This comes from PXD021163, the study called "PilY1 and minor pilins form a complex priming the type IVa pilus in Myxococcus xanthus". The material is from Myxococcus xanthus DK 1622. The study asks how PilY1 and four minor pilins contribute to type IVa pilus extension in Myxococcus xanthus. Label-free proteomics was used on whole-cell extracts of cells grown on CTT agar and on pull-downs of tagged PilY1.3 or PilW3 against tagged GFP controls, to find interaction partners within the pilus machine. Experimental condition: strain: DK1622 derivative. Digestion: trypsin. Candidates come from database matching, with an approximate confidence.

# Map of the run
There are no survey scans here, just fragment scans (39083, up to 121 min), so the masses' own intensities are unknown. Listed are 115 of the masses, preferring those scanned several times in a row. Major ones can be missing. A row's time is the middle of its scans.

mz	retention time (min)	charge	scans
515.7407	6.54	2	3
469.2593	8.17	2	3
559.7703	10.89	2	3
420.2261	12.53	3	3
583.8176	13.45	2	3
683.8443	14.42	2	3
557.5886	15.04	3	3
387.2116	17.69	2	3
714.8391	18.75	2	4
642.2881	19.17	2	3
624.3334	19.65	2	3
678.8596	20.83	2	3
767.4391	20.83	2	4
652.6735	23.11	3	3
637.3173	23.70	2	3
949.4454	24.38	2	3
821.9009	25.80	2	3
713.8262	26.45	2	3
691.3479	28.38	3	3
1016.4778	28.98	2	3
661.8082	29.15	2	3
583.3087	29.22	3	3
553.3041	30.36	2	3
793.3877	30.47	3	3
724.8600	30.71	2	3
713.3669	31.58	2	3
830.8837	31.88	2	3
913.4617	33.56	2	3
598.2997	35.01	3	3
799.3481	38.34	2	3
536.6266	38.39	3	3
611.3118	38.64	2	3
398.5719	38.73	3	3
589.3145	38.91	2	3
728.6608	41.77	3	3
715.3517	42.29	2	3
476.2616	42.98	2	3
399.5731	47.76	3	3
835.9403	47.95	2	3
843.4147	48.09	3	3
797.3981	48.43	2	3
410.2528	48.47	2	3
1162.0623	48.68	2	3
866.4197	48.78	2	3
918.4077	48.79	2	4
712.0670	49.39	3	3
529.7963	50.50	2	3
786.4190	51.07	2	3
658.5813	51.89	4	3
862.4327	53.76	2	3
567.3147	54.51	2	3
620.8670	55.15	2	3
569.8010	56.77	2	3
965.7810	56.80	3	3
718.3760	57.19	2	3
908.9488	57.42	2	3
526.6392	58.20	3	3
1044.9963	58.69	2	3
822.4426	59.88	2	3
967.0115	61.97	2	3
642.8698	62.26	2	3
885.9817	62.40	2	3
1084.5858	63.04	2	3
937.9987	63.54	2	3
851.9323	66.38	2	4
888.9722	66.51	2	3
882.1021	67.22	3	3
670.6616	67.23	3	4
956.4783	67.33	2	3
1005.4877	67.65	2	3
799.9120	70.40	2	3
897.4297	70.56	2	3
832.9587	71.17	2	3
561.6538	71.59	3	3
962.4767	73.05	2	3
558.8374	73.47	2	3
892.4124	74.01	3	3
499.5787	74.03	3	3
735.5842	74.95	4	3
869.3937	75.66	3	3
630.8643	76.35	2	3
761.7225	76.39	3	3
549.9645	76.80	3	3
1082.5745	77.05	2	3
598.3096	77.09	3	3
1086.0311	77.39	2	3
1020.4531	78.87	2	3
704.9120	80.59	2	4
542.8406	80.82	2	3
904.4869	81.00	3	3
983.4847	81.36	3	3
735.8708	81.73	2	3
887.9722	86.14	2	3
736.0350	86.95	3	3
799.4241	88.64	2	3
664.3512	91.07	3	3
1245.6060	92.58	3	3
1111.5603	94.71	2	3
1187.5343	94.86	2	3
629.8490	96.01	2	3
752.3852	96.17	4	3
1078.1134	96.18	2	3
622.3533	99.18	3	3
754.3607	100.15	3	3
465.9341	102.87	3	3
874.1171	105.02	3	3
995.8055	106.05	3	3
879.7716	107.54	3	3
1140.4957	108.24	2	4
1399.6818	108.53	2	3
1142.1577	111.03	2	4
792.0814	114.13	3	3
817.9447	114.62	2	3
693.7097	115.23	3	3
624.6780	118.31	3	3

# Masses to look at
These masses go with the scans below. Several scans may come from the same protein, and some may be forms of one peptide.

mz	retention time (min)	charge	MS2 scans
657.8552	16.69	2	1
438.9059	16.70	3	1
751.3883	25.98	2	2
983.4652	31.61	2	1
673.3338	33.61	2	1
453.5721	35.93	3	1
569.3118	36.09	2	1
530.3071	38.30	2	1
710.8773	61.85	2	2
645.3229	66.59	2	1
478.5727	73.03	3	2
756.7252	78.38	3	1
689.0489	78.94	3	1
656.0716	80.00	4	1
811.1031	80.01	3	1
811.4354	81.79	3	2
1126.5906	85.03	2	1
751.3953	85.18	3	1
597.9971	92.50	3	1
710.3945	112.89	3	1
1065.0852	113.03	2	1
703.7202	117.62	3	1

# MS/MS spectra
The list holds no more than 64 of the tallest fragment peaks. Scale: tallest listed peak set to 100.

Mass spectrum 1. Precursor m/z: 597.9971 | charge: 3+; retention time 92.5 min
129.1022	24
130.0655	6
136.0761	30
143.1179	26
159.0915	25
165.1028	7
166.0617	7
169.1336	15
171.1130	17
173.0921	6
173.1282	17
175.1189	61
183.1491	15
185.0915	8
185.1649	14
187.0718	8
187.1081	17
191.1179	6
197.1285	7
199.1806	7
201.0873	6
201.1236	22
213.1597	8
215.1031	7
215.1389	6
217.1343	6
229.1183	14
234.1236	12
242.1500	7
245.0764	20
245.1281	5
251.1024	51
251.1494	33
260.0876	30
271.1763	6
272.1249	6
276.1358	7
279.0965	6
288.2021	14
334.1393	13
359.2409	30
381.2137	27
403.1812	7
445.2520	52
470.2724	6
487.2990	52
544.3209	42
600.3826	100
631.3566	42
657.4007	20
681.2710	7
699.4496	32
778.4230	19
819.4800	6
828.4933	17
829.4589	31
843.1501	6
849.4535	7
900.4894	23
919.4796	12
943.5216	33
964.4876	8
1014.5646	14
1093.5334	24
Fragment annotation: internal PV-CO = 169.1336, y1 = 175.1189, internal PS = 185.0915, internal VL-CO = 185.1649, internal AD = 187.0718, internal PV = 197.1285, internal EV-CO = 201.1236, internal VL = 213.1597, internal EV = 229.1183, internal LQ = 242.1500, internal DE = 245.0764, b2 = 251.1494, y2-NH3 = 271.1763, y2 = 288.2021, internal FAD = 334.1393, y3 = 359.2409, internal PSPV = 381.2137, y4-NH3 = 470.2724, y4 = 487.2990, y5 = 600.3826, b6 = 631.3566, y6 = 699.4496, b7 = 778.4230, y7 = 828.4933, b8 = 849.4535, y8 = 943.5216, b9 = 964.4876, y9 = 1014.5646, b10 = 1093.5334
Peptide: IHPSPVFADEVLQALR (prob. 0.99)
Source protein: DNA-binding regulatory protein (MXAN_6010, Q1CZM8)
Probable co-eluting peptide: DYSSLDIVAGDLVGNVR/3 at m/z 598.31, with b2 = 279.0965, y4 = 445.2520, y5 = 544.3209, y6 = 657.4007, b6 = 681.2710, y9 = 900.4894

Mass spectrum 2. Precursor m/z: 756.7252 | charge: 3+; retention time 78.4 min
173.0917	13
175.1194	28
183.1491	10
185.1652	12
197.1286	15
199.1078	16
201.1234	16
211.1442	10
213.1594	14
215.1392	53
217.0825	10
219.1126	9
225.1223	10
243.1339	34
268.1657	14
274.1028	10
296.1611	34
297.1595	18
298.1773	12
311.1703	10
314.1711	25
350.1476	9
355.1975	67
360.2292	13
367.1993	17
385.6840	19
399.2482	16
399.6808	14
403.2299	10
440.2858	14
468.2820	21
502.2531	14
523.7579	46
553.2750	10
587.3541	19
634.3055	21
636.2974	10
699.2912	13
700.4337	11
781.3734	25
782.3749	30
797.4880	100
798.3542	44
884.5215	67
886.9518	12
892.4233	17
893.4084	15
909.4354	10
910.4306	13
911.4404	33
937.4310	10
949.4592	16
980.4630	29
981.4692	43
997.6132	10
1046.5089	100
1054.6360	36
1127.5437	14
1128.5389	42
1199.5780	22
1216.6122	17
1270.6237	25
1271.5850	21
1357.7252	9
Fragment annotation: y1 = 175.1194, internal SEG = 274.1028, internal LSP = 298.1773, b7++ = 350.1476, internal GLSP = 355.1975, y7++ = 399.2482, b8++ = 399.6808, y3 = 403.2299, y5 = 587.3541, b13++ = 636.2974, b7 = 699.2912, y6 = 700.4337, y7 = 797.4880, b8 = 798.3542, y8 = 884.5215, b9 = 911.4404, b10-H2O = 980.4630, y9 = 997.6132, y10 = 1054.6360, b13 = 1271.5850, y13 = 1357.7252
Peptide: THGAQM[Oxidation]GVISSEGLSPLALVER (prob. 0.99)
Source protein: Carbamoyl phosphate synthase small chain (carA, Q1D6L7)

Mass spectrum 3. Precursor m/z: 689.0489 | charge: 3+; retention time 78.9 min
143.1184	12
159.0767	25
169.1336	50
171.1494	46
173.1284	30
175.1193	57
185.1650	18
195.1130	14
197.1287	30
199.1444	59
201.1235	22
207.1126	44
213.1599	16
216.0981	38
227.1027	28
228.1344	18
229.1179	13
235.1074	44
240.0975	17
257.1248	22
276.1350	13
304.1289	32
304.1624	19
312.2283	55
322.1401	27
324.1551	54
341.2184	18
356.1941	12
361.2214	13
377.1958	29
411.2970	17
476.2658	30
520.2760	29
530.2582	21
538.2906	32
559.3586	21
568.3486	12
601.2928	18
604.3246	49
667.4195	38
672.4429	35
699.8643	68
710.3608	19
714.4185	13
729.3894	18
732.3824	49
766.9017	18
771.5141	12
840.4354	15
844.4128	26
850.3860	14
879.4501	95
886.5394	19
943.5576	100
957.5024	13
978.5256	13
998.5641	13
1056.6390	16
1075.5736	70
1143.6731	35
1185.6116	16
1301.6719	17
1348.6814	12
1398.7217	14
Fragment annotation: a2 = 171.1494, y1 = 175.1193, b2 = 199.1444, b3 = 312.2283, internal PPE = 324.1551, internal LVQ = 341.2184, internal VQQ = 356.1941, y3 = 377.1958, b4 = 411.2970, y4 = 476.2658, internal PPEPV = 520.2760, y9++ = 538.2906, y5 = 604.3246, b6 = 667.4195, y12++ = 699.8643, y6 = 732.3824, y7 = 879.4501, y8 = 978.5256, y9 = 1075.5736, y11 = 1301.6719, y12 = 1398.7217
Peptide: VVLVQQPPEPVFQQVAMR (prob. 0.99)
Source protein: FHA domain protein (MXAN_6382, Q1CYL7)

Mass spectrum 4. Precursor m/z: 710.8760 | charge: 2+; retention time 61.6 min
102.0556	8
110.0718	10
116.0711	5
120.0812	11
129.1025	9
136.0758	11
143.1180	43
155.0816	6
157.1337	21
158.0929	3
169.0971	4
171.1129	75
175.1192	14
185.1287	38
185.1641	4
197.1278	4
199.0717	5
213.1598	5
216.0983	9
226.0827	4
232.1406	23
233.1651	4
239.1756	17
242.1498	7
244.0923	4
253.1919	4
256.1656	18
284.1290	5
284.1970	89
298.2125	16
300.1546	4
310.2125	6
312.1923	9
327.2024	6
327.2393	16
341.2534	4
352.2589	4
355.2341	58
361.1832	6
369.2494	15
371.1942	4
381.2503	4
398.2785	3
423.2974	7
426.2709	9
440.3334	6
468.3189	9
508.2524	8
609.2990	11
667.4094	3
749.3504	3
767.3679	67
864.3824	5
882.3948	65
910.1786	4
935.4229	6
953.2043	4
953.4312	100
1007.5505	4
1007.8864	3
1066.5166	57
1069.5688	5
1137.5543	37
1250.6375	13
Fragment annotation: imm(E) = 102.0556, imm(F) = 120.0812, a2 = 143.1180, internal LA-CO = 157.1337, y1-NH3 = 158.0929, b2 = 171.1129, y1 = 175.1192, internal LA = 185.1287, internal VL-CO = 185.1641, internal VL = 213.1598, y2 = 232.1406, internal ADG = 244.0923, internal ALA = 256.1656, b3 = 284.1970, internal LAL = 298.2125, internal LAD = 300.1546, a4 = 327.2393, b4 = 355.2341, y3 = 361.1832, internal LALA = 369.2494, internal ALAD = 371.1942, b5 = 468.3189, y4 = 508.2524, y5 = 609.2990, y7 = 767.3679, y8-H2O = 864.3824, y8 = 882.3948, y9-H2O = 935.4229, y9 = 953.4312, y10 = 1066.5166, y11 = 1137.5543, y12 = 1250.6375
Peptide: AVLALADGTTFEGR (prob. 0.99)
Source protein: Carbamoyl phosphate synthase small chain (carA, Q1D6L7)

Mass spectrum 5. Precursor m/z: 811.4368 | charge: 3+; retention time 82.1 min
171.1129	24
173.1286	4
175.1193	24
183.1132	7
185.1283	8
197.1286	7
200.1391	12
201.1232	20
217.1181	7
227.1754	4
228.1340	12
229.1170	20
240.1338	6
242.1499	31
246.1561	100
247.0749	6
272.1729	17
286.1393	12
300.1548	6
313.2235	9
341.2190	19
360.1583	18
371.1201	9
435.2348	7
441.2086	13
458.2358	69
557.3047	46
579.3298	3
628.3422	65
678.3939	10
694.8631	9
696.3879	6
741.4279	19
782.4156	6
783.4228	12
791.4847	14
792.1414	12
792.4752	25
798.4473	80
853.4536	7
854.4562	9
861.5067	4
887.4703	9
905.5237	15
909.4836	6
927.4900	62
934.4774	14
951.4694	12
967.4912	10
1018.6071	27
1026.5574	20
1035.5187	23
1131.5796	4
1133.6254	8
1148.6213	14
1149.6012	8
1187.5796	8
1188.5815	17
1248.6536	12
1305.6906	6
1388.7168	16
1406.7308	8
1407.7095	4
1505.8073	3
Fragment annotation: b2 = 171.1129, internal VT-CO = 173.1286, y1 = 175.1193, internal VT-H2O = 183.1132, internal LA = 185.1283, internal VP = 197.1286, internal IN-CO = 200.1391, internal VT = 201.1232, internal IN = 228.1340, internal LN[Deamidated] = 229.1170, b3 = 242.1499, y2 = 246.1561, internal VEG = 286.1393, internal EGL = 300.1548, a4 = 313.2235, b4 = 341.2190, y4-NH3 = 441.2086, y4 = 458.2358, y5 = 557.3047, y6 = 628.3422, b7 = 678.3939, b14-H2O++ = 694.8631, y7 = 741.4279, b8 = 791.4847, y8 = 798.4473, b9 = 905.5237, y9-H2O = 909.4836, y9 = 927.4900, b10 = 1018.6071, y10 = 1026.5574, b11 = 1133.6254, b12 = 1248.6536, b13 = 1305.6906, b14-H2O = 1388.7168, b14 = 1406.7308, b15 = 1505.8073
Peptide: GLAVVTHINLN[Deamidated]DGTVEGLAVPDAR (prob. 0.90)
Source protein: Carbamoyl phosphate synthase small chain (carA, Q1D6L7)

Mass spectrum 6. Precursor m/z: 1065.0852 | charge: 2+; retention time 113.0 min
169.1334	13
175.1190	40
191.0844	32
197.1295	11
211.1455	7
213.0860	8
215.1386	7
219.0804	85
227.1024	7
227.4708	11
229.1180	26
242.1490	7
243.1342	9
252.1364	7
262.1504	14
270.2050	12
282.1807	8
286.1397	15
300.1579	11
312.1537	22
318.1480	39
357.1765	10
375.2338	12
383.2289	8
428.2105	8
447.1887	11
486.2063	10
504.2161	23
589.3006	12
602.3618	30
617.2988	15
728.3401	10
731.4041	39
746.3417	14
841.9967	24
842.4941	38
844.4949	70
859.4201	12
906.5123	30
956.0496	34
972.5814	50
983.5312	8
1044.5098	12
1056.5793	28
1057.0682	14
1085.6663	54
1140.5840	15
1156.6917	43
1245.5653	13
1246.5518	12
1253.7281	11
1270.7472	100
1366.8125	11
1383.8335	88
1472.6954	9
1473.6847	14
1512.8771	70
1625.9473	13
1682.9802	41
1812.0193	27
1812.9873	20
Fragment annotation: y1 = 175.1190, a2 = 191.0844, internal LE-CO = 215.1386, b2 = 219.0804, internal VE = 229.1180, internal LE = 243.1342, y2 = 262.1504, internal VEG = 286.1397, internal EGL = 300.1579, b3 = 318.1480, internal ELN = 357.1765, y3 = 375.2338, internal ELNA = 428.2105, b4 = 447.1887, b5-H2O = 486.2063, b5 = 504.2161, a6 = 589.3006, y5 = 602.3618, b6 = 617.2988, y6 = 731.4041, b7 = 746.3417, y15++ = 841.9967, y15++ M+1 = 842.4941, y7 = 844.4949, b8 = 859.4201, y16++ = 906.5123, y17++ = 956.0496, y8 = 972.5814, b10 = 1044.5098, precursor-NH3++ = 1056.5793, y9 = 1085.6663, y10 = 1156.6917, y11-NH3 = 1253.7281, y11 = 1270.7472, y12-NH3 = 1366.8125, y12 = 1383.8335, y13 = 1512.8771, y14 = 1625.9473, y15 = 1682.9802, y16 = 1812.0193
Peptide: SMVEGLELNALKLENLLSR (prob. 0.99)
Source protein: MotA/TolQ/ExbB proton channel family protein (MXAN_3003, Q1D811)

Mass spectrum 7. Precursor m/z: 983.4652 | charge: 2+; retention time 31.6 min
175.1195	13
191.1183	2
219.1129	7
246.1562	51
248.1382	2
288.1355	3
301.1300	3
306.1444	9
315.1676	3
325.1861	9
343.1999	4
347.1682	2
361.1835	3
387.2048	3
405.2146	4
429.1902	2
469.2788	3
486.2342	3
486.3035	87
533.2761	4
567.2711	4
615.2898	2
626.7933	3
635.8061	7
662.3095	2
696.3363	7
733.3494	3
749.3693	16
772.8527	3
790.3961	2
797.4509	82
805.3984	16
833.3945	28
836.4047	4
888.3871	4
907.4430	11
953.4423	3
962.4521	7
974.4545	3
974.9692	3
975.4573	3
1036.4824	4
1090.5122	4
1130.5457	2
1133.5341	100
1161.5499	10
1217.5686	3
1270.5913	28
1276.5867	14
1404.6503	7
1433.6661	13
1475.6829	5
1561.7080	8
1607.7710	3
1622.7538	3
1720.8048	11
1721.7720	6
Fragment annotation: y1 = 175.1195, a2 = 191.1183, b2 = 219.1129, y2 = 246.1562, b3-H2O = 288.1355, internal YH = 301.1300, b3 = 306.1444, internal SVQ = 315.1676, y3 = 361.1835, b4-H2O = 387.2048, b4 = 405.2146, internal QYH = 429.1902, b5 = 533.2761, y11++ = 567.2711, y12-H2O++ = 626.7933, y12++ = 635.8061, b6 = 696.3363, y7 = 749.3693, y14-NH3++ = 772.8527, a7 = 805.3984, b7 = 833.3945, y8 = 836.4047, y9 = 907.4430, precursor-H2O++ = 974.4545, y10 = 1036.4824, y11 = 1133.5341, b11 = 1217.5686, y12 = 1270.5913, y13 = 1433.6661, y14 = 1561.7080
Peptide: AFSVQYHPEASPGPHDAR (prob. 0.99)
Source protein: Carbamoyl phosphate synthase small chain (carA, Q1D6L7)

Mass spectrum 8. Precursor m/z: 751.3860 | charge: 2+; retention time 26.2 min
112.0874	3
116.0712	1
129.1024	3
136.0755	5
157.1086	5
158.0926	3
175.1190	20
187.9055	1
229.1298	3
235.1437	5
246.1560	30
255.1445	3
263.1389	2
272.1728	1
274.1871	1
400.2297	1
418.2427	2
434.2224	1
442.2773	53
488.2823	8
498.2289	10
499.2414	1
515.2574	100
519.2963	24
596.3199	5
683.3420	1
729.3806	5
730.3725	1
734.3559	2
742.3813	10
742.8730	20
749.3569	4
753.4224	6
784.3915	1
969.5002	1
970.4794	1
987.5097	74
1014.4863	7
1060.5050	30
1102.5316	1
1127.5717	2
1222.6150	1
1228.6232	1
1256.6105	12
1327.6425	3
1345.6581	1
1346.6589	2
Fragment annotation: imm(R-NH3) = 112.0874, y1-H2O = 157.1086, y1-NH3 = 158.0926, y1 = 175.1190, y2-NH3 = 229.1298, y2 = 246.1560, b4 = 400.2297, b9-H2O++ = 434.2224, y4 = 488.2823, b5-NH3 = 498.2289, b5 = 515.2574, b7 = 683.3420, precursor-H2O++ = 742.3813, precursor-NH3++ = 742.8730, b8 = 784.3915, y9-H2O = 969.5002, y9-NH3 = 970.4794, y9 = 987.5097, b10 = 1014.4863, y10 = 1102.5316, b11 = 1127.5717, a12 = 1228.6232, b12 = 1256.6105, b13 = 1327.6425, y13 = 1345.6581, y13 M+1 = 1346.6589
Peptide: RGSVDPATTELEAR (prob. 0.99)
Source protein: MotA/TolQ/ExbB proton channel family protein (MXAN_3003, Q1D811)
Probable co-eluting peptide: YVSDQRPVDGPLR/2 at m/z 751.39, with b2 = 263.1389, y4 = 442.2773, b6 = 749.3569, y7 = 753.4224, b9 = 1060.5050

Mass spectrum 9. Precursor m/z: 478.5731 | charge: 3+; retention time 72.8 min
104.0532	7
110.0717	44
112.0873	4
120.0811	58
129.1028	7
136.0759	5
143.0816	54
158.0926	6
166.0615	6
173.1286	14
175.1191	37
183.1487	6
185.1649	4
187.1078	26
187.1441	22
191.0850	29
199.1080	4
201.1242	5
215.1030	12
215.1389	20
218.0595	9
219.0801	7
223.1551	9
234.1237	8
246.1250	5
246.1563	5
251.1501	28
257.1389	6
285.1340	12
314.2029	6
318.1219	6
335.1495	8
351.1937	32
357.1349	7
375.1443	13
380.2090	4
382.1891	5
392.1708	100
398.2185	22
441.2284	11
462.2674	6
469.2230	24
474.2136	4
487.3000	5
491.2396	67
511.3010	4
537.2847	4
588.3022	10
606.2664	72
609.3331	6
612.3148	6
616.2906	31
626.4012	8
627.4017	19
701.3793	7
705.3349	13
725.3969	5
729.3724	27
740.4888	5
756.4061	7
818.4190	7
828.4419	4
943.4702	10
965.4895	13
Fragment annotation: imm(M) = 104.0532, imm(H) = 110.0717, imm(R-NH3) = 112.0873, imm(F) = 120.0811, y1-NH3 = 158.0926, y1 = 175.1191, internal VD-CO = 187.1078, a2 = 191.0850, internal VD = 215.1030, internal GC[Carbamidomethyl] = 218.0595, b2 = 219.0801, internal LH-CO = 223.1551, y4++ = 246.1250, internal LH = 251.1501, internal HF-CO = 257.1389, internal HF = 285.1340, y2-NH3 = 318.1219, y2 = 335.1495, y3-NH3 = 375.1443, internal MLH = 382.1891, y3 = 392.1708, internal LHF = 398.2185, a4 = 441.2284, b4 = 469.2230, y4-NH3 = 474.2136, y4 = 491.2396, internal LHFL = 511.3010, y5 = 606.2664, b5 = 616.2906, a6 = 701.3793, y6 = 705.3349, b6 = 729.3724, y7 = 818.4190, b7 = 828.4419, b8 = 943.4702, y8 = 965.4895
Peptide: SMLHFLVDVGC[Carbamidomethyl]R (prob. 0.99)
Source protein: Carbamoyl phosphate synthase small chain (carA, Q1D6L7)

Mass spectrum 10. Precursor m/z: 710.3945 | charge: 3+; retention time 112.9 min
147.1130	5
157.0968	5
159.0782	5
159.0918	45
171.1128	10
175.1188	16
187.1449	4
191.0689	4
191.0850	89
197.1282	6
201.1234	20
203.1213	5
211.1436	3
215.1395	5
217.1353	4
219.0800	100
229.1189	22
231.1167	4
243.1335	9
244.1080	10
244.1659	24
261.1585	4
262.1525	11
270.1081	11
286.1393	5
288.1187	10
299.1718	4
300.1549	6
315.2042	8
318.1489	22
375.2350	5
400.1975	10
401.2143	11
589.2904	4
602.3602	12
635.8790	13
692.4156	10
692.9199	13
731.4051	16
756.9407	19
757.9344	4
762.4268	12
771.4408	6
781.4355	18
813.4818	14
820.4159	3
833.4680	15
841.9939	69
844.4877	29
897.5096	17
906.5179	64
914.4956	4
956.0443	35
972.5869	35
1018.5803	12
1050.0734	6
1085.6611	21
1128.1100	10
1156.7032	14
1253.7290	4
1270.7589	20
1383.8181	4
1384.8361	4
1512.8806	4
Same neutral mass as scan 6, in a different charge state and at about the same time. Shared peaks include that scan's y9, y10, y11, y12, y13, y15++, y16++ and y17++.
Fragment annotation: internal GL = 171.1128, y1 = 175.1188, a2 = 191.0850, internal LS = 201.1234, internal MV-CO = 203.1213, internal LE-CO = 215.1395, b2 = 219.0800, internal VE = 229.1189, internal MV = 231.1167, internal LE = 243.1335, y2 = 262.1525, internal VEG = 286.1393, internal LNA = 299.1718, internal EGL = 300.1549, b3 = 318.1489, y3 = 375.2350, y5 = 602.3602, y11++ = 635.8790, y12++ = 692.4156, y12++ M+1 = 692.9199, y6 = 731.4051, y13++ = 756.9407, y14++ = 813.4818, y15-NH3++ = 833.4680, y15++ = 841.9939, y7 = 844.4877, y16-H2O++ = 897.5096, y16++ = 906.5179, y17++ = 956.0443, y8 = 972.5869, y9 = 1085.6611, y10 = 1156.7032, y11-NH3 = 1253.7290, y11 = 1270.7589, y12 = 1383.8181, y13 = 1512.8806
Peptide: SMVEGLELNALKLENLLSR (prob. 0.99)
Source protein: MotA/TolQ/ExbB proton channel family protein (MXAN_3003, Q1D811)

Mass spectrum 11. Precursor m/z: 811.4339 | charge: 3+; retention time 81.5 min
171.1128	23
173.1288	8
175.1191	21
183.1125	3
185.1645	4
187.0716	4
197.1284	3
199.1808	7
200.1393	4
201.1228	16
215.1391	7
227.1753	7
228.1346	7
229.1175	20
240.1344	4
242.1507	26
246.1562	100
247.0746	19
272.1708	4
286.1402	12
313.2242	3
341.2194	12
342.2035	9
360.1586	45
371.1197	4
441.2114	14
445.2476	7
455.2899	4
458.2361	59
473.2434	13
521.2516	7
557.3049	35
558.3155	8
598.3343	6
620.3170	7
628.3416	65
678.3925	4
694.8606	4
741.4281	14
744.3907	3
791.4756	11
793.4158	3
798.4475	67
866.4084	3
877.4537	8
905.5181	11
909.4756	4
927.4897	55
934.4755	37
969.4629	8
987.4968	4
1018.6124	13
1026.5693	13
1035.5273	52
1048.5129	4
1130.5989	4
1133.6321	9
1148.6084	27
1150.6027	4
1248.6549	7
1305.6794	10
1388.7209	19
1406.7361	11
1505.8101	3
The same precursor as scan 5. The peaks in common include that scan's y2, y4, y5, y6, y7, y8, y9 and y10.
Fragment annotation: b2 = 171.1128, internal VT-CO = 173.1288, y1 = 175.1191, internal VT-H2O = 183.1125, internal EG = 187.0716, internal VP = 197.1284, internal IN-CO = 200.1393, internal VT = 201.1228, internal IN = 228.1346, internal LN[Deamidated] = 229.1175, b3 = 242.1507, y2 = 246.1562, internal VEG = 286.1402, a4 = 313.2242, b4 = 341.2194, y4-NH3 = 441.2114, y4 = 458.2361, y5 = 557.3049, b11-H2O++ = 558.3155, y6 = 628.3416, b7 = 678.3925, b14-H2O++ = 694.8606, y7 = 741.4281, b15-H2O++ = 744.3907, b8 = 791.4756, y8 = 798.4475, b9 = 905.5181, y9-H2O = 909.4756, y9 = 927.4897, b10 = 1018.6124, y10 = 1026.5693, b11 = 1133.6321, b12 = 1248.6549, b13 = 1305.6794, b14-H2O = 1388.7209, b14 = 1406.7361, b15 = 1505.8101
Peptide: GLAVVTHINLN[Deamidated]DGTVEGLAVPDAR (prob. 0.99)
Source protein: Carbamoyl phosphate synthase small chain (carA, Q1D6L7)

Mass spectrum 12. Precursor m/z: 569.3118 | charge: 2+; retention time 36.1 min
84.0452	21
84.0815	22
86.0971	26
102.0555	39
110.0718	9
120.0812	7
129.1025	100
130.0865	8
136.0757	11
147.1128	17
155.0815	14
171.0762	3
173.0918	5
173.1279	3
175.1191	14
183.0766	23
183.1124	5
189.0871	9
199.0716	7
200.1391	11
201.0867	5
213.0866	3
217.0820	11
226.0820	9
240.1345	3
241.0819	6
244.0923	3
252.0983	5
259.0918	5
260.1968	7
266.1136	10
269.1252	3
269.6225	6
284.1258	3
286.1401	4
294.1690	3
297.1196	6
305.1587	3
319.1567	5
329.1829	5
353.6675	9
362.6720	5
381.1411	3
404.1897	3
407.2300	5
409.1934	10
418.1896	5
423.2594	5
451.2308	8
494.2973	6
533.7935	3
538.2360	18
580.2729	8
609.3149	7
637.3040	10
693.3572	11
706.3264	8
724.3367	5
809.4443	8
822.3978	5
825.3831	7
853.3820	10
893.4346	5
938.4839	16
Fragment annotation: imm(E-H2O) = 84.0452, imm(K-NH3) = 84.0815, imm(L/I) = 86.0971, imm(E) = 102.0555, y1-H2O = 129.1025, y1-NH3 = 130.0865, imm(Y) = 136.0757, y1 = 147.1128, b2-NH3 = 183.1124, b2 = 200.1391, y2 = 260.1968, b3 = 329.1829, y3 = 423.2594, y4 = 494.2973, y9++ = 533.7935, y7 = 809.4443, y8 = 938.4839
Peptide: AKESLDAYLK (prob. 0.99)
Source protein: Carbamoyl phosphate synthase small chain (carA, Q1D6L7)
Probable co-eluting peptide: ENAELEFER/2 at m/z 568.77, with y1 = 175.1191, b2 = 244.0923, y3 = 451.2308, y4 = 580.2729, y5 = 693.3572, y6 = 822.3978, y7 = 893.4346

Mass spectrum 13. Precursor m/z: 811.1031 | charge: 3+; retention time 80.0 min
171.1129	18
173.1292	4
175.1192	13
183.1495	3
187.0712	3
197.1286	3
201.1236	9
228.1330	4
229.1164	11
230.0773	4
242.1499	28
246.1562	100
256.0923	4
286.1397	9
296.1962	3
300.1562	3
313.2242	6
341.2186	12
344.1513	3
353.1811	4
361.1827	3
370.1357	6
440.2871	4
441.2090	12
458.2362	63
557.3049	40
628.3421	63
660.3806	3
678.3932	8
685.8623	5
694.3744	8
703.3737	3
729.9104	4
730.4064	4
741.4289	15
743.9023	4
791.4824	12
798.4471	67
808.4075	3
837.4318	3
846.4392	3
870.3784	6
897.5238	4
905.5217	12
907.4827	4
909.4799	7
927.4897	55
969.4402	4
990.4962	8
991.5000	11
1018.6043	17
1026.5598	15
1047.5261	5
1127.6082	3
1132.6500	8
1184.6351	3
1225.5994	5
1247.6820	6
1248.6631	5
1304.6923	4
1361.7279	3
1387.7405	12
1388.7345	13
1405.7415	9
Relative to scan 11, the neutral mass is about 0.99 Da lighter. Shared peaks include that scan's y2, y4, y5, y6, y7, y8, y9 and y10. Shifted by that mass: scan 11's b11 to 1132.6500, b12 to 1247.6820, b13 to 1304.6923, b14 to 1405.7415.
Fragment annotation: b2 = 171.1129, internal VT-CO = 173.1292, y1 = 175.1192, internal EG = 187.0712, internal VP = 197.1286, internal VT = 201.1236, internal IN = 228.1330, internal VE = 229.1164, internal ND = 230.0773, b3 = 242.1499, y2 = 246.1562, internal VEG = 286.1397, internal EGL = 300.1562, a4 = 313.2242, b4 = 341.2186, y3 = 361.1827, b5 = 440.2871, y4-NH3 = 441.2090, y4 = 458.2362, y5 = 557.3049, y6 = 628.3421, b7-H2O = 660.3806, b7 = 678.3932, b14-H2O++ = 694.3744, b14++ = 703.3737, y7 = 741.4289, b15-H2O++ = 743.9023, b8 = 791.4824, y8 = 798.4471, b17-NH3++ = 837.4318, b9 = 905.5217, y9-H2O = 909.4799, y9 = 927.4897, b10 = 1018.6043, y10 = 1026.5598, y11 = 1127.6082, b11 = 1132.6500, y12 = 1184.6351, b12 = 1247.6820, b13 = 1304.6923, b14-H2O = 1387.7405, b14-H2O M+1 = 1388.7345, b14 = 1405.7415
Peptide: GLAVVTHINLNDGTVEGLAVPDAR (prob. 0.99)
Source protein: Carbamoyl phosphate synthase small chain (carA, Q1D6L7)

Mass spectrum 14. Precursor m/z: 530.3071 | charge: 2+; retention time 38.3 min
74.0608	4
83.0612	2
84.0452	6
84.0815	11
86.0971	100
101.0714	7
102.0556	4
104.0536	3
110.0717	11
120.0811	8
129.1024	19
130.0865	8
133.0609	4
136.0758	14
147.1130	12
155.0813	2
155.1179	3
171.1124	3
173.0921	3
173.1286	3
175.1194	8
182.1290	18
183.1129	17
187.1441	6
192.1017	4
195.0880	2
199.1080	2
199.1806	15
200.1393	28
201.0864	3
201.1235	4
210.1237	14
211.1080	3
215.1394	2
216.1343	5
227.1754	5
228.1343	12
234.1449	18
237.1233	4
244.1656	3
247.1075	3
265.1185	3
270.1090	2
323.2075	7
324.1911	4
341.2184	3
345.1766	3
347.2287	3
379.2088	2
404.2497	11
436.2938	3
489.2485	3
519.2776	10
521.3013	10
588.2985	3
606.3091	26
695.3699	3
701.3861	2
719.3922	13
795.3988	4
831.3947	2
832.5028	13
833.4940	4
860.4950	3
Fragment annotation: imm(Q-NH3) = 84.0452, imm(K-NH3) = 84.0815, imm(L/I) = 86.0971, a1 = 101.0714, y1-H2O = 129.1024, y1-NH3 = 130.0865, y1 = 147.1130, internal GI = 171.1124, internal LS-CO = 173.1286, internal LS-H2O = 183.1129, internal LL-CO = 199.1806, a2 = 200.1393, internal LS = 201.1235, b2-H2O = 210.1237, b2-NH3 = 211.1080, y2-H2O = 216.1343, internal LL = 227.1754, b2 = 228.1343, y2 = 234.1449, b3-H2O = 323.2075, b3-NH3 = 324.1911, b3 = 341.2184, y3 = 347.2287, y4 = 404.2497, b4-H2O = 436.2938, y5 = 519.2776, precursor-H2O++ = 521.3013, y6-H2O = 588.2985, y6 = 606.3091, b7-H2O = 695.3699, y7-H2O = 701.3861, y7 = 719.3922
Peptide: QVLLSDGISK (prob. 0.99)
Source protein: MotA/TolQ/ExbB proton channel family protein (MXAN_3003, Q1D811)

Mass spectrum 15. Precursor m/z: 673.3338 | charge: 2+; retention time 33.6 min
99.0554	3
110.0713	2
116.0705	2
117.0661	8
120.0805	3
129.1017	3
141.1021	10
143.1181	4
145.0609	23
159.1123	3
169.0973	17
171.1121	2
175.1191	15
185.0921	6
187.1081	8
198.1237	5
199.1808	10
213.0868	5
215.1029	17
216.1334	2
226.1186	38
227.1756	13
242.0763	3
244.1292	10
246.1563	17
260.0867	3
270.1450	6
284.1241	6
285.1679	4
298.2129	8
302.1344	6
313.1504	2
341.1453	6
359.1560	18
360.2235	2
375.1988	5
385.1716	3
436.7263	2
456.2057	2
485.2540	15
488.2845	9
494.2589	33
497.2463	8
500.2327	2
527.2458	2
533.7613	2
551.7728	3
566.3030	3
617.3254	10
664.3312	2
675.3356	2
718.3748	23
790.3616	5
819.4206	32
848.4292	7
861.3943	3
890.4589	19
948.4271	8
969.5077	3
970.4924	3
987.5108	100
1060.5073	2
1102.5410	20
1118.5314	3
Against scan 8, this peptide measures about 156.10 Da lighter. Shared peaks include that scan's y1, y2, y4, y9 and y10. Moved by the same mass: that scan's b4 to 244.1292 (b3 here), b5 to 359.1560 (b4 here), b7 to 527.2458 (b6 here).
Fragment annotation: a2 = 117.0661, internal PA-CO = 141.1021, b2 = 145.0609, internal SV-CO = 159.1123, internal PA = 169.0973, y1 = 175.1191, internal DP-CO = 185.0921, internal SV = 187.1081, internal DP = 213.0868, internal VD = 215.1029, a3 = 216.1334, b3-H2O = 226.1186, b3 = 244.1292, y2 = 246.1563, internal PAT = 270.1450, internal DPA = 284.1241, internal SVD = 302.1344, b4-H2O = 341.1453, b4 = 359.1560, y3 = 375.1988, internal DPAT = 385.1716, y8-H2O++ = 436.7263, b5 = 456.2057, y9-H2O++ = 485.2540, y4 = 488.2845, y9++ = 494.2589, internal PATTE = 500.2327, b6 = 527.2458, y10++ = 551.7728, y5 = 617.3254, precursor-H2O++ = 664.3312, y6 = 718.3748, y7 = 819.4206, y8 = 890.4589, y9-H2O = 969.5077, y9-NH3 = 970.4924, y9 = 987.5108, y10 = 1102.5410
Peptide: GSVDPATTELEAR (prob. 0.99)
Source protein: MotA/TolQ/ExbB proton channel family protein (MXAN_3003, Q1D811)

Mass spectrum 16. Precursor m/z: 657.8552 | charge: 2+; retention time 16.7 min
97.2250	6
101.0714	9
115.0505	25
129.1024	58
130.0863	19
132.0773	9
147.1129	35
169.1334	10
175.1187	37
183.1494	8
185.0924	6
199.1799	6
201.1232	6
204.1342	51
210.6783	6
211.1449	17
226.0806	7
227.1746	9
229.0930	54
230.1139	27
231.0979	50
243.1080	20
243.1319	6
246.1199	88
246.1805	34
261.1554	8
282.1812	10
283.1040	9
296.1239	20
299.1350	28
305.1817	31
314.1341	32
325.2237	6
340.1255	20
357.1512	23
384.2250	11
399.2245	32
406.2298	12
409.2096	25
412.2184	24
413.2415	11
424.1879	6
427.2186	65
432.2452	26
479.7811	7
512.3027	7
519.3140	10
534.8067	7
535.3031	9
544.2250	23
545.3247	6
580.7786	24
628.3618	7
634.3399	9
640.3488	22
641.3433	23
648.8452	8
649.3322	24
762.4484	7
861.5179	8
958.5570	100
Fragment annotation: imm(Q) = 101.0714, b2 = 115.0505, y1-H2O = 129.1024, y1-NH3 = 130.0863, y1 = 147.1129, y2 = 204.1342, b3 = 229.0930, y3 = 305.1817, internal PVK = 325.2237, b4-NH3 = 340.1255, b4 = 357.1512, y4 = 406.2298, y9++ = 479.7811, y5 = 519.3140, y10-H2O++ = 534.8067, y10-NH3++ = 535.3031, y6 = 634.3399, precursor-H2O++ = 648.8452, y9 = 958.5570
Peptide: GGNQPVKDLTTGK (prob. 0.99)
Source protein: Carbamoyl phosphate synthase small chain (carA, Q1D6L7)

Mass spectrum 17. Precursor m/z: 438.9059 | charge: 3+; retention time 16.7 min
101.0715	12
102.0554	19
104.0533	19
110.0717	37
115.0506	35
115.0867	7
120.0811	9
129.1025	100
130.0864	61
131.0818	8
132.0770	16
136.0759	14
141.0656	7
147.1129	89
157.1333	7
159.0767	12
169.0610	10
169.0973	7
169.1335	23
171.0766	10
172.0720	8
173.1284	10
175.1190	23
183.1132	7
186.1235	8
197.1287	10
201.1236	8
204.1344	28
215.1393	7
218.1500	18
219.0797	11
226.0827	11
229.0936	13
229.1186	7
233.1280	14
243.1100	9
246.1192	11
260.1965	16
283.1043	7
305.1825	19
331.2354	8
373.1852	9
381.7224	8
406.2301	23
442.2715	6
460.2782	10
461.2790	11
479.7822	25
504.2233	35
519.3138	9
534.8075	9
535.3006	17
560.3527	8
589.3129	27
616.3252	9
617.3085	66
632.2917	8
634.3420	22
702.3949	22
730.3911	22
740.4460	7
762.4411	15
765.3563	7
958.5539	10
Same neutral mass as scan 16, at another charge and at about the same time. Recurring here: that scan's y1, y2, y3, y4, y5, y6, y9 and y9++.
Fragment annotation: imm(Q) = 101.0715, b2 = 115.0506, y1-H2O = 129.1025, y1-NH3 = 130.0864, internal TG-CO = 131.0818, internal TG-H2O = 141.0656, y1 = 147.1129, internal TG = 159.0767, internal PV-CO = 169.1335, internal GN = 172.0720, y2-H2O = 186.1235, internal PV = 197.1287, internal DL-CO = 201.1236, y2 = 204.1344, internal LT = 215.1393, b3 = 229.0936, internal DL = 229.1186, internal NQ = 243.1100, y3 = 305.1825, y7++ = 381.7224, y4 = 406.2301, y9++ = 479.7822, y5 = 519.3138, y10-H2O++ = 534.8075, y10-NH3++ = 535.3006, y6-H2O = 616.3252, y6 = 634.3420, y7 = 762.4411, y9 = 958.5539
Peptide: GGNQPVKDLTTGK (prob. 0.99)
Source protein: Carbamoyl phosphate synthase small chain (carA, Q1D6L7)
Probable co-eluting peptide: RSEMIIK/2 at m/z 438.75, with y2 = 260.1965, b3 = 373.1852, b4 = 504.2233, b5 = 617.3085, b6 = 730.3911

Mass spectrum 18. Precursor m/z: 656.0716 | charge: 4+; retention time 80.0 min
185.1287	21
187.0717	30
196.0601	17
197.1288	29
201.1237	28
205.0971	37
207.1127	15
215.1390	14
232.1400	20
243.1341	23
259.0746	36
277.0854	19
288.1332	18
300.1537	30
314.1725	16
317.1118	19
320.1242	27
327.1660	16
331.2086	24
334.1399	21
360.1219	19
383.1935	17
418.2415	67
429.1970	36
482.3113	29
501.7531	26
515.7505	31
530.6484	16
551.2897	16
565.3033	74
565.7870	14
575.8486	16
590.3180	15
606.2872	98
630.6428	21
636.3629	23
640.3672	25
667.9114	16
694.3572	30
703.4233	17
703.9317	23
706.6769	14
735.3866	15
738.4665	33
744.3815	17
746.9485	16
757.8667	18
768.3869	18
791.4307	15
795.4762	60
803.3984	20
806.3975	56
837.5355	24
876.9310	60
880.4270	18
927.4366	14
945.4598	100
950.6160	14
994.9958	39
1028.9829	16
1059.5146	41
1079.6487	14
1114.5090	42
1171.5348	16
Fragment annotation: b2 = 205.0971, y2 = 232.1400, internal DAL = 300.1537, internal ALE = 314.1725, b3 = 320.1242, y3 = 331.2086, internal FDA = 334.1399, y4 = 418.2415, internal DALE = 429.1970, y5 = 565.3033, y16+++ = 630.6428, y6 = 694.3572, y18+++ = 706.6769, y19+++ = 744.3815, y14++ = 803.3984, y21+++ = 806.3975, y15++ = 876.9310, y16++ = 945.4598, y17++ = 994.9958, b18++ = 1028.9829, y18++ = 1059.5146
Peptide: GFDALEVHFLRPETEGEEFSVGR (prob. 0.99)
Source protein: FHA domain protein (MXAN_6382, Q1CYL7)

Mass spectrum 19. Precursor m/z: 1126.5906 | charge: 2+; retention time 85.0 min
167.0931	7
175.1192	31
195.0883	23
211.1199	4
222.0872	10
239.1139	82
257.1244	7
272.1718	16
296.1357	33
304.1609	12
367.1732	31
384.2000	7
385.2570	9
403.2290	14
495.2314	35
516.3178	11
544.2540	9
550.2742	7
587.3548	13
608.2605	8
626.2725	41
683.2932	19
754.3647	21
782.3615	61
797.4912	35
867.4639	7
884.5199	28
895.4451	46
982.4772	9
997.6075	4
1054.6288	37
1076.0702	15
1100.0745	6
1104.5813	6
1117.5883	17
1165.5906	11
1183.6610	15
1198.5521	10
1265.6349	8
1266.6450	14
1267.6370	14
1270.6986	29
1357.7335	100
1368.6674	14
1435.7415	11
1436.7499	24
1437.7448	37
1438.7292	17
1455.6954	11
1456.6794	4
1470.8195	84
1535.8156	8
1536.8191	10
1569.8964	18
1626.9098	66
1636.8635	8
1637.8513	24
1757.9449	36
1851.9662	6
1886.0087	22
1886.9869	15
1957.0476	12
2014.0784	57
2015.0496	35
Relative to scan 2, this peptide measures about 15.99 Da lighter. Recurring here: that scan's y1, y3, y5, y7, y8, y9, y10 and y13. Shifted by that mass: scan 2's b7 to 683.2932, b8 to 782.3615, b9 to 895.4451.
Fragment annotation: internal HG-CO = 167.0931, y1 = 175.1192, internal HG = 195.0883, a2 = 211.1199, b2 = 239.1139, internal GAQ = 257.1244, b3 = 296.1357, y2 = 304.1609, b4 = 367.1732, y3 = 403.2290, b5 = 495.2314, y4 = 516.3178, y5 = 587.3548, b6-H2O = 608.2605, b6 = 626.2725, b7 = 683.2932, a8 = 754.3647, b8 = 782.3615, y7 = 797.4912, y8 = 884.5199, b9 = 895.4451, b10 = 982.4772, y9 = 997.6075, y10 = 1054.6288, y21++ = 1076.0702, precursor-H2O++ = 1117.5883, y11 = 1183.6610, b12 = 1198.5521, y12 = 1270.6986, y13 = 1357.7335, b14 = 1368.6674, b15 = 1455.6954, y14 = 1470.8195, y15 = 1569.8964, y16 = 1626.9098, y17 = 1757.9449, y18 = 1886.0087, y19 = 1957.0476, y20 = 2014.0784
Peptide: THGAQMGVISSEGLSPLALVER (prob. 0.99)
Source protein: Carbamoyl phosphate synthase small chain (carA, Q1D6L7)

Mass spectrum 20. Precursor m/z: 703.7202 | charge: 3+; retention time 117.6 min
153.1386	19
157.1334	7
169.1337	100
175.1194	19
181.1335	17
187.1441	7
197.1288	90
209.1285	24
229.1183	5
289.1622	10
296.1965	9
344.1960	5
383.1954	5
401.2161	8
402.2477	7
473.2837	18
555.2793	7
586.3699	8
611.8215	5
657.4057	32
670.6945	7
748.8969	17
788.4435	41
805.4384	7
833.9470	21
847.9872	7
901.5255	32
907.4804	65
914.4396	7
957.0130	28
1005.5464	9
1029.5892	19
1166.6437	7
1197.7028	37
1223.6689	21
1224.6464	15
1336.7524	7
Fragment annotation: a2 = 169.1337, y1 = 175.1194, b2 = 197.1288, y3 = 289.1622, b3 = 296.1965, internal PVF = 344.1960, internal PVFG = 401.2161, y4 = 402.2477, y5 = 473.2837, y6 = 586.3699, y7 = 657.4057, y19+++ = 670.6945, y14++ = 748.8969, y8 = 788.4435, y15++ = 805.4384, y16++ = 833.9470, y9 = 901.5255, y17++ = 907.4804, y18++ = 957.0130, y19++ = 1005.5464, y10 = 1029.5892, y11 = 1166.6437, y12 = 1223.6689, y13 = 1336.7524
Peptide: VPVFGIC[Carbamidomethyl]LGHQIMALALGGR (prob. 0.99)
Source protein: Carbamoyl phosphate synthase small chain (carA, Q1D6L7)

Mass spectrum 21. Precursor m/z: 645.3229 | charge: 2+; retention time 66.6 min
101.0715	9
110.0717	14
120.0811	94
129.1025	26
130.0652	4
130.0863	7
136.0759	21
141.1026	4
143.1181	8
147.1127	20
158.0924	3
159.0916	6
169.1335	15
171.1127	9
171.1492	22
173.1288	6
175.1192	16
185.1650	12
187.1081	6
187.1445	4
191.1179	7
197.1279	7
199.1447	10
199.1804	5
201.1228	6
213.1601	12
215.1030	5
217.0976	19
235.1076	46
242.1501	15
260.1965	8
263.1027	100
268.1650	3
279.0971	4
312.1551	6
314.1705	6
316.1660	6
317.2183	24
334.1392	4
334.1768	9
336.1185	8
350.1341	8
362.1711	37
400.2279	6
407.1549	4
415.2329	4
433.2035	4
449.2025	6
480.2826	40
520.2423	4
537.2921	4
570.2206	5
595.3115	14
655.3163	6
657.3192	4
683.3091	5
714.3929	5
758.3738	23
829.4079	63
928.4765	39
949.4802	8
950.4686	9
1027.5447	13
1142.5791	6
Fragment annotation: imm(F) = 120.0811, y1-H2O = 129.1025, y1-NH3 = 130.0863, imm(Y) = 136.0759, internal VA-CO = 143.1181, y1 = 147.1127, internal VA = 171.1127, internal VV-CO = 171.1492, internal DV-CO = 187.1081, internal VV = 199.1447, internal DV = 215.1030, a2 = 235.1076, y2 = 260.1965, b2 = 263.1027, internal YD = 279.0971, internal DVV = 314.1705, y3 = 317.2183, a3 = 334.1768, internal DYG = 336.1185, internal AYD = 350.1341, b3 = 362.1711, internal VAYD = 449.2025, y4 = 480.2826, y5 = 595.3115, y6 = 758.3738, y7 = 829.4079, y8 = 928.4765, y9 = 1027.5447, y10 = 1142.5791
Peptide: FDVVAYDYGLK (prob. 0.99)
Source protein: Carbamoyl phosphate synthase small chain (carA, Q1D6L7)

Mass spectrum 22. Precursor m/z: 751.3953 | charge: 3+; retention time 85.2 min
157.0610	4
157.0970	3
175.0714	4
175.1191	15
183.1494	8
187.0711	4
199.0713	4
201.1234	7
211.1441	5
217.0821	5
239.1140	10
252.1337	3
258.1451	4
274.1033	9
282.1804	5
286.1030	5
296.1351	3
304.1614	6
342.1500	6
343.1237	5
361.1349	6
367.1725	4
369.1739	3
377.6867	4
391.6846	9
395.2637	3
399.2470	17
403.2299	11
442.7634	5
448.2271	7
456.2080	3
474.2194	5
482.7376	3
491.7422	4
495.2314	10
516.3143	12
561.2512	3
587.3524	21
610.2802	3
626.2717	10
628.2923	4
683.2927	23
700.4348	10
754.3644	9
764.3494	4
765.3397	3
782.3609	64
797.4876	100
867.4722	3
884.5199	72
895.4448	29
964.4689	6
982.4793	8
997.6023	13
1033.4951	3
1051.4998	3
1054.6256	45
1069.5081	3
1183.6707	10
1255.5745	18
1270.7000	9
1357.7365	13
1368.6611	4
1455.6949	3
Same neutral mass as scan 19, in a different charge state and at about the same time. Recurring here: scan 19's y5, y7, y8, y9, y10, y11, y12 and y13.
Fragment annotation: internal SS-H2O = 157.0610, internal GV = 157.0970, internal SS = 175.0714, y1 = 175.1191, internal PL-CO = 183.1494, internal EG = 187.0711, internal SE-H2O = 199.0713, internal IS = 201.1234, internal PL = 211.1441, internal SE = 217.0821, b2 = 239.1140, internal GLS = 258.1451, internal SEG = 274.1033, internal PLA = 282.1804, b3 = 296.1351, y2 = 304.1614, b7++ = 342.1500, internal SSEG = 361.1349, b4 = 367.1725, b8++ = 391.6846, internal PLAL = 395.2637, y7++ = 399.2470, y3 = 403.2299, y8++ = 442.7634, b9++ = 448.2271, b10-H2O++ = 482.7376, b10++ = 491.7422, b5 = 495.2314, y4 = 516.3143, y5 = 587.3524, b6 = 626.2717, b13++ = 628.2923, b7 = 683.2927, y6 = 700.4348, a8 = 754.3644, b8-H2O = 764.3494, b8-NH3 = 765.3397, b8 = 782.3609, y7 = 797.4876, y8 = 884.5199, b9 = 895.4448, b10-H2O = 964.4689, b10 = 982.4793, y9 = 997.6023, b11-H2O = 1051.4998, y10 = 1054.6256, b11 = 1069.5081, y11 = 1183.6707, b13 = 1255.5745, y12 = 1270.7000, y13 = 1357.7365, b14 = 1368.6611, b15 = 1455.6949
Peptide: THGAQMGVISSEGLSPLALVER (prob. 0.99)
Source protein: Carbamoyl phosphate synthase small chain (carA, Q1D6L7)

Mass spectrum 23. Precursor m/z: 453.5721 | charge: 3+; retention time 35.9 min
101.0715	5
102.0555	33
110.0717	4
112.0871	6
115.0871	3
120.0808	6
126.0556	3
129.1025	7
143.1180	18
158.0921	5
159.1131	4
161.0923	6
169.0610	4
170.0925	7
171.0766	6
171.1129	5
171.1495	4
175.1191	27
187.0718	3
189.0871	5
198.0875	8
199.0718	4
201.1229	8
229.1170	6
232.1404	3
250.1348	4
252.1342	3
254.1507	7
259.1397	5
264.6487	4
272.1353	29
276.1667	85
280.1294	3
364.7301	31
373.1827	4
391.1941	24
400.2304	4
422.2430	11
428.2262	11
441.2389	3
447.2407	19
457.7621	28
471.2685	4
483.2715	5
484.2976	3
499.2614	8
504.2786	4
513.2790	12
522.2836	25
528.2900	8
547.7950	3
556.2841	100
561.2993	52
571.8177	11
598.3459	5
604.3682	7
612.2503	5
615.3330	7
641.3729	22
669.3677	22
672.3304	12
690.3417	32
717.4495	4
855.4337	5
Fragment annotation: imm(E) = 102.0555, imm(R-NH3) = 112.0871, internal VA-CO = 143.1180, y1-NH3 = 158.0921, internal EG-H2O = 169.0610, internal VA = 171.1129, y1 = 175.1191, internal EG = 187.0718, internal ID-CO = 201.1229, internal ID = 229.1170, b5++ = 250.1348, y2-NH3 = 259.1397, b2 = 272.1353, y2 = 276.1667, y3-H2O = 373.1827, y3 = 391.1941, a4 = 400.2304, b4 = 428.2262, a5 = 471.2685, b5 = 499.2614, y4 = 504.2786, a6 = 528.2900, b6 = 556.2841, y5 = 561.2993, a7 = 641.3729, b7 = 669.3677, y6-H2O = 672.3304, y6 = 690.3417, b9 = 855.4337
Peptide: RN[Deamidated]GVAGIEGIDTR (prob. 0.90)
Source protein: Carbamoyl phosphate synthase small chain (carA, Q1D6L7)

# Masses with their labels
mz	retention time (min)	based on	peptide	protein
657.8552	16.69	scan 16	GGNQPVKDLTTGK	carA
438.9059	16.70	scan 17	GGNQPVKDLTTGK	carA
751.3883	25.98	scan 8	RGSVDPATTELEAR	MotA/TolQ/ExbB proton channel family protein (Q1D811)
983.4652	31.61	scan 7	AFSVQYHPEASPGPHDAR	carA
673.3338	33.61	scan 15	GSVDPATTELEAR	MotA/TolQ/ExbB proton channel family protein (Q1D811)
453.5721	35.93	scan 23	RN[Deamidated]GVAGIEGIDTR	carA
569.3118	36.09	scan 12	AKESLDAYLK	carA
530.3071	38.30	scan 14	QVLLSDGISK	MotA/TolQ/ExbB proton channel family protein (Q1D811)
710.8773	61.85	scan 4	AVLALADGTTFEGR	carA
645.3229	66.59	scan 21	FDVVAYDYGLK	carA
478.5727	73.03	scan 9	SMLHFLVDVGC[Carbamidomethyl]R	carA
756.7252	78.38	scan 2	THGAQM[Oxidation]GVISSEGLSPLALVER	carA
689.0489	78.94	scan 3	VVLVQQPPEPVFQQVAMR	FHA domain protein (Q1CYL7)
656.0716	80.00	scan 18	GFDALEVHFLRPETEGEEFSVGR	FHA domain protein (Q1CYL7)
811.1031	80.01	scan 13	GLAVVTHINLNDGTVEGLAVPDAR	carA
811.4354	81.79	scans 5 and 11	GLAVVTHINLN[Deamidated]DGTVEGLAVPDAR	carA
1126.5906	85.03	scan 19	THGAQMGVISSEGLSPLALVER	carA
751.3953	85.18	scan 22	THGAQMGVISSEGLSPLALVER	carA
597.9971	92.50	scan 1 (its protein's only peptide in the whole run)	IHPSPVFADEVLQALR	DNA-binding regulatory protein (Q1CZM8) (rests on one peptide)
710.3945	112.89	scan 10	SMVEGLELNALKLENLLSR	MotA/TolQ/ExbB proton channel family protein (Q1D811)
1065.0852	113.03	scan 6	SMVEGLELNALKLENLLSR	MotA/TolQ/ExbB proton channel family protein (Q1D811)
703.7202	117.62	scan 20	VPVFGIC[Carbamidomethyl]LGHQIMALALGGR	carA

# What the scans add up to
- Scans 2, 4, 5, 7, 9, 11, 12, 13, 16, 17, 19, 20, 21, 22 and 23: 10 peptides of Carbamoyl phosphate synthase small chain (carA, Q1D6L7). These scans cover residues 5-18, 94-116, 124-145, 191-201, 203-214, 261-280, 290-302 and 321-362 of its 374 residues.
- Scans 3 and 18: 2 peptides of FHA domain protein (MXAN_6382, Q1CYL7). These scans cover residues 25-42 and 67-89 of its 177 residues.
- Scans 6, 8, 10, 14 and 15: 4 peptides of MotA/TolQ/ExbB proton channel family protein (MXAN_3003, Q1D811). These scans cover residues 189-198 and 226-258 of its 260 residues.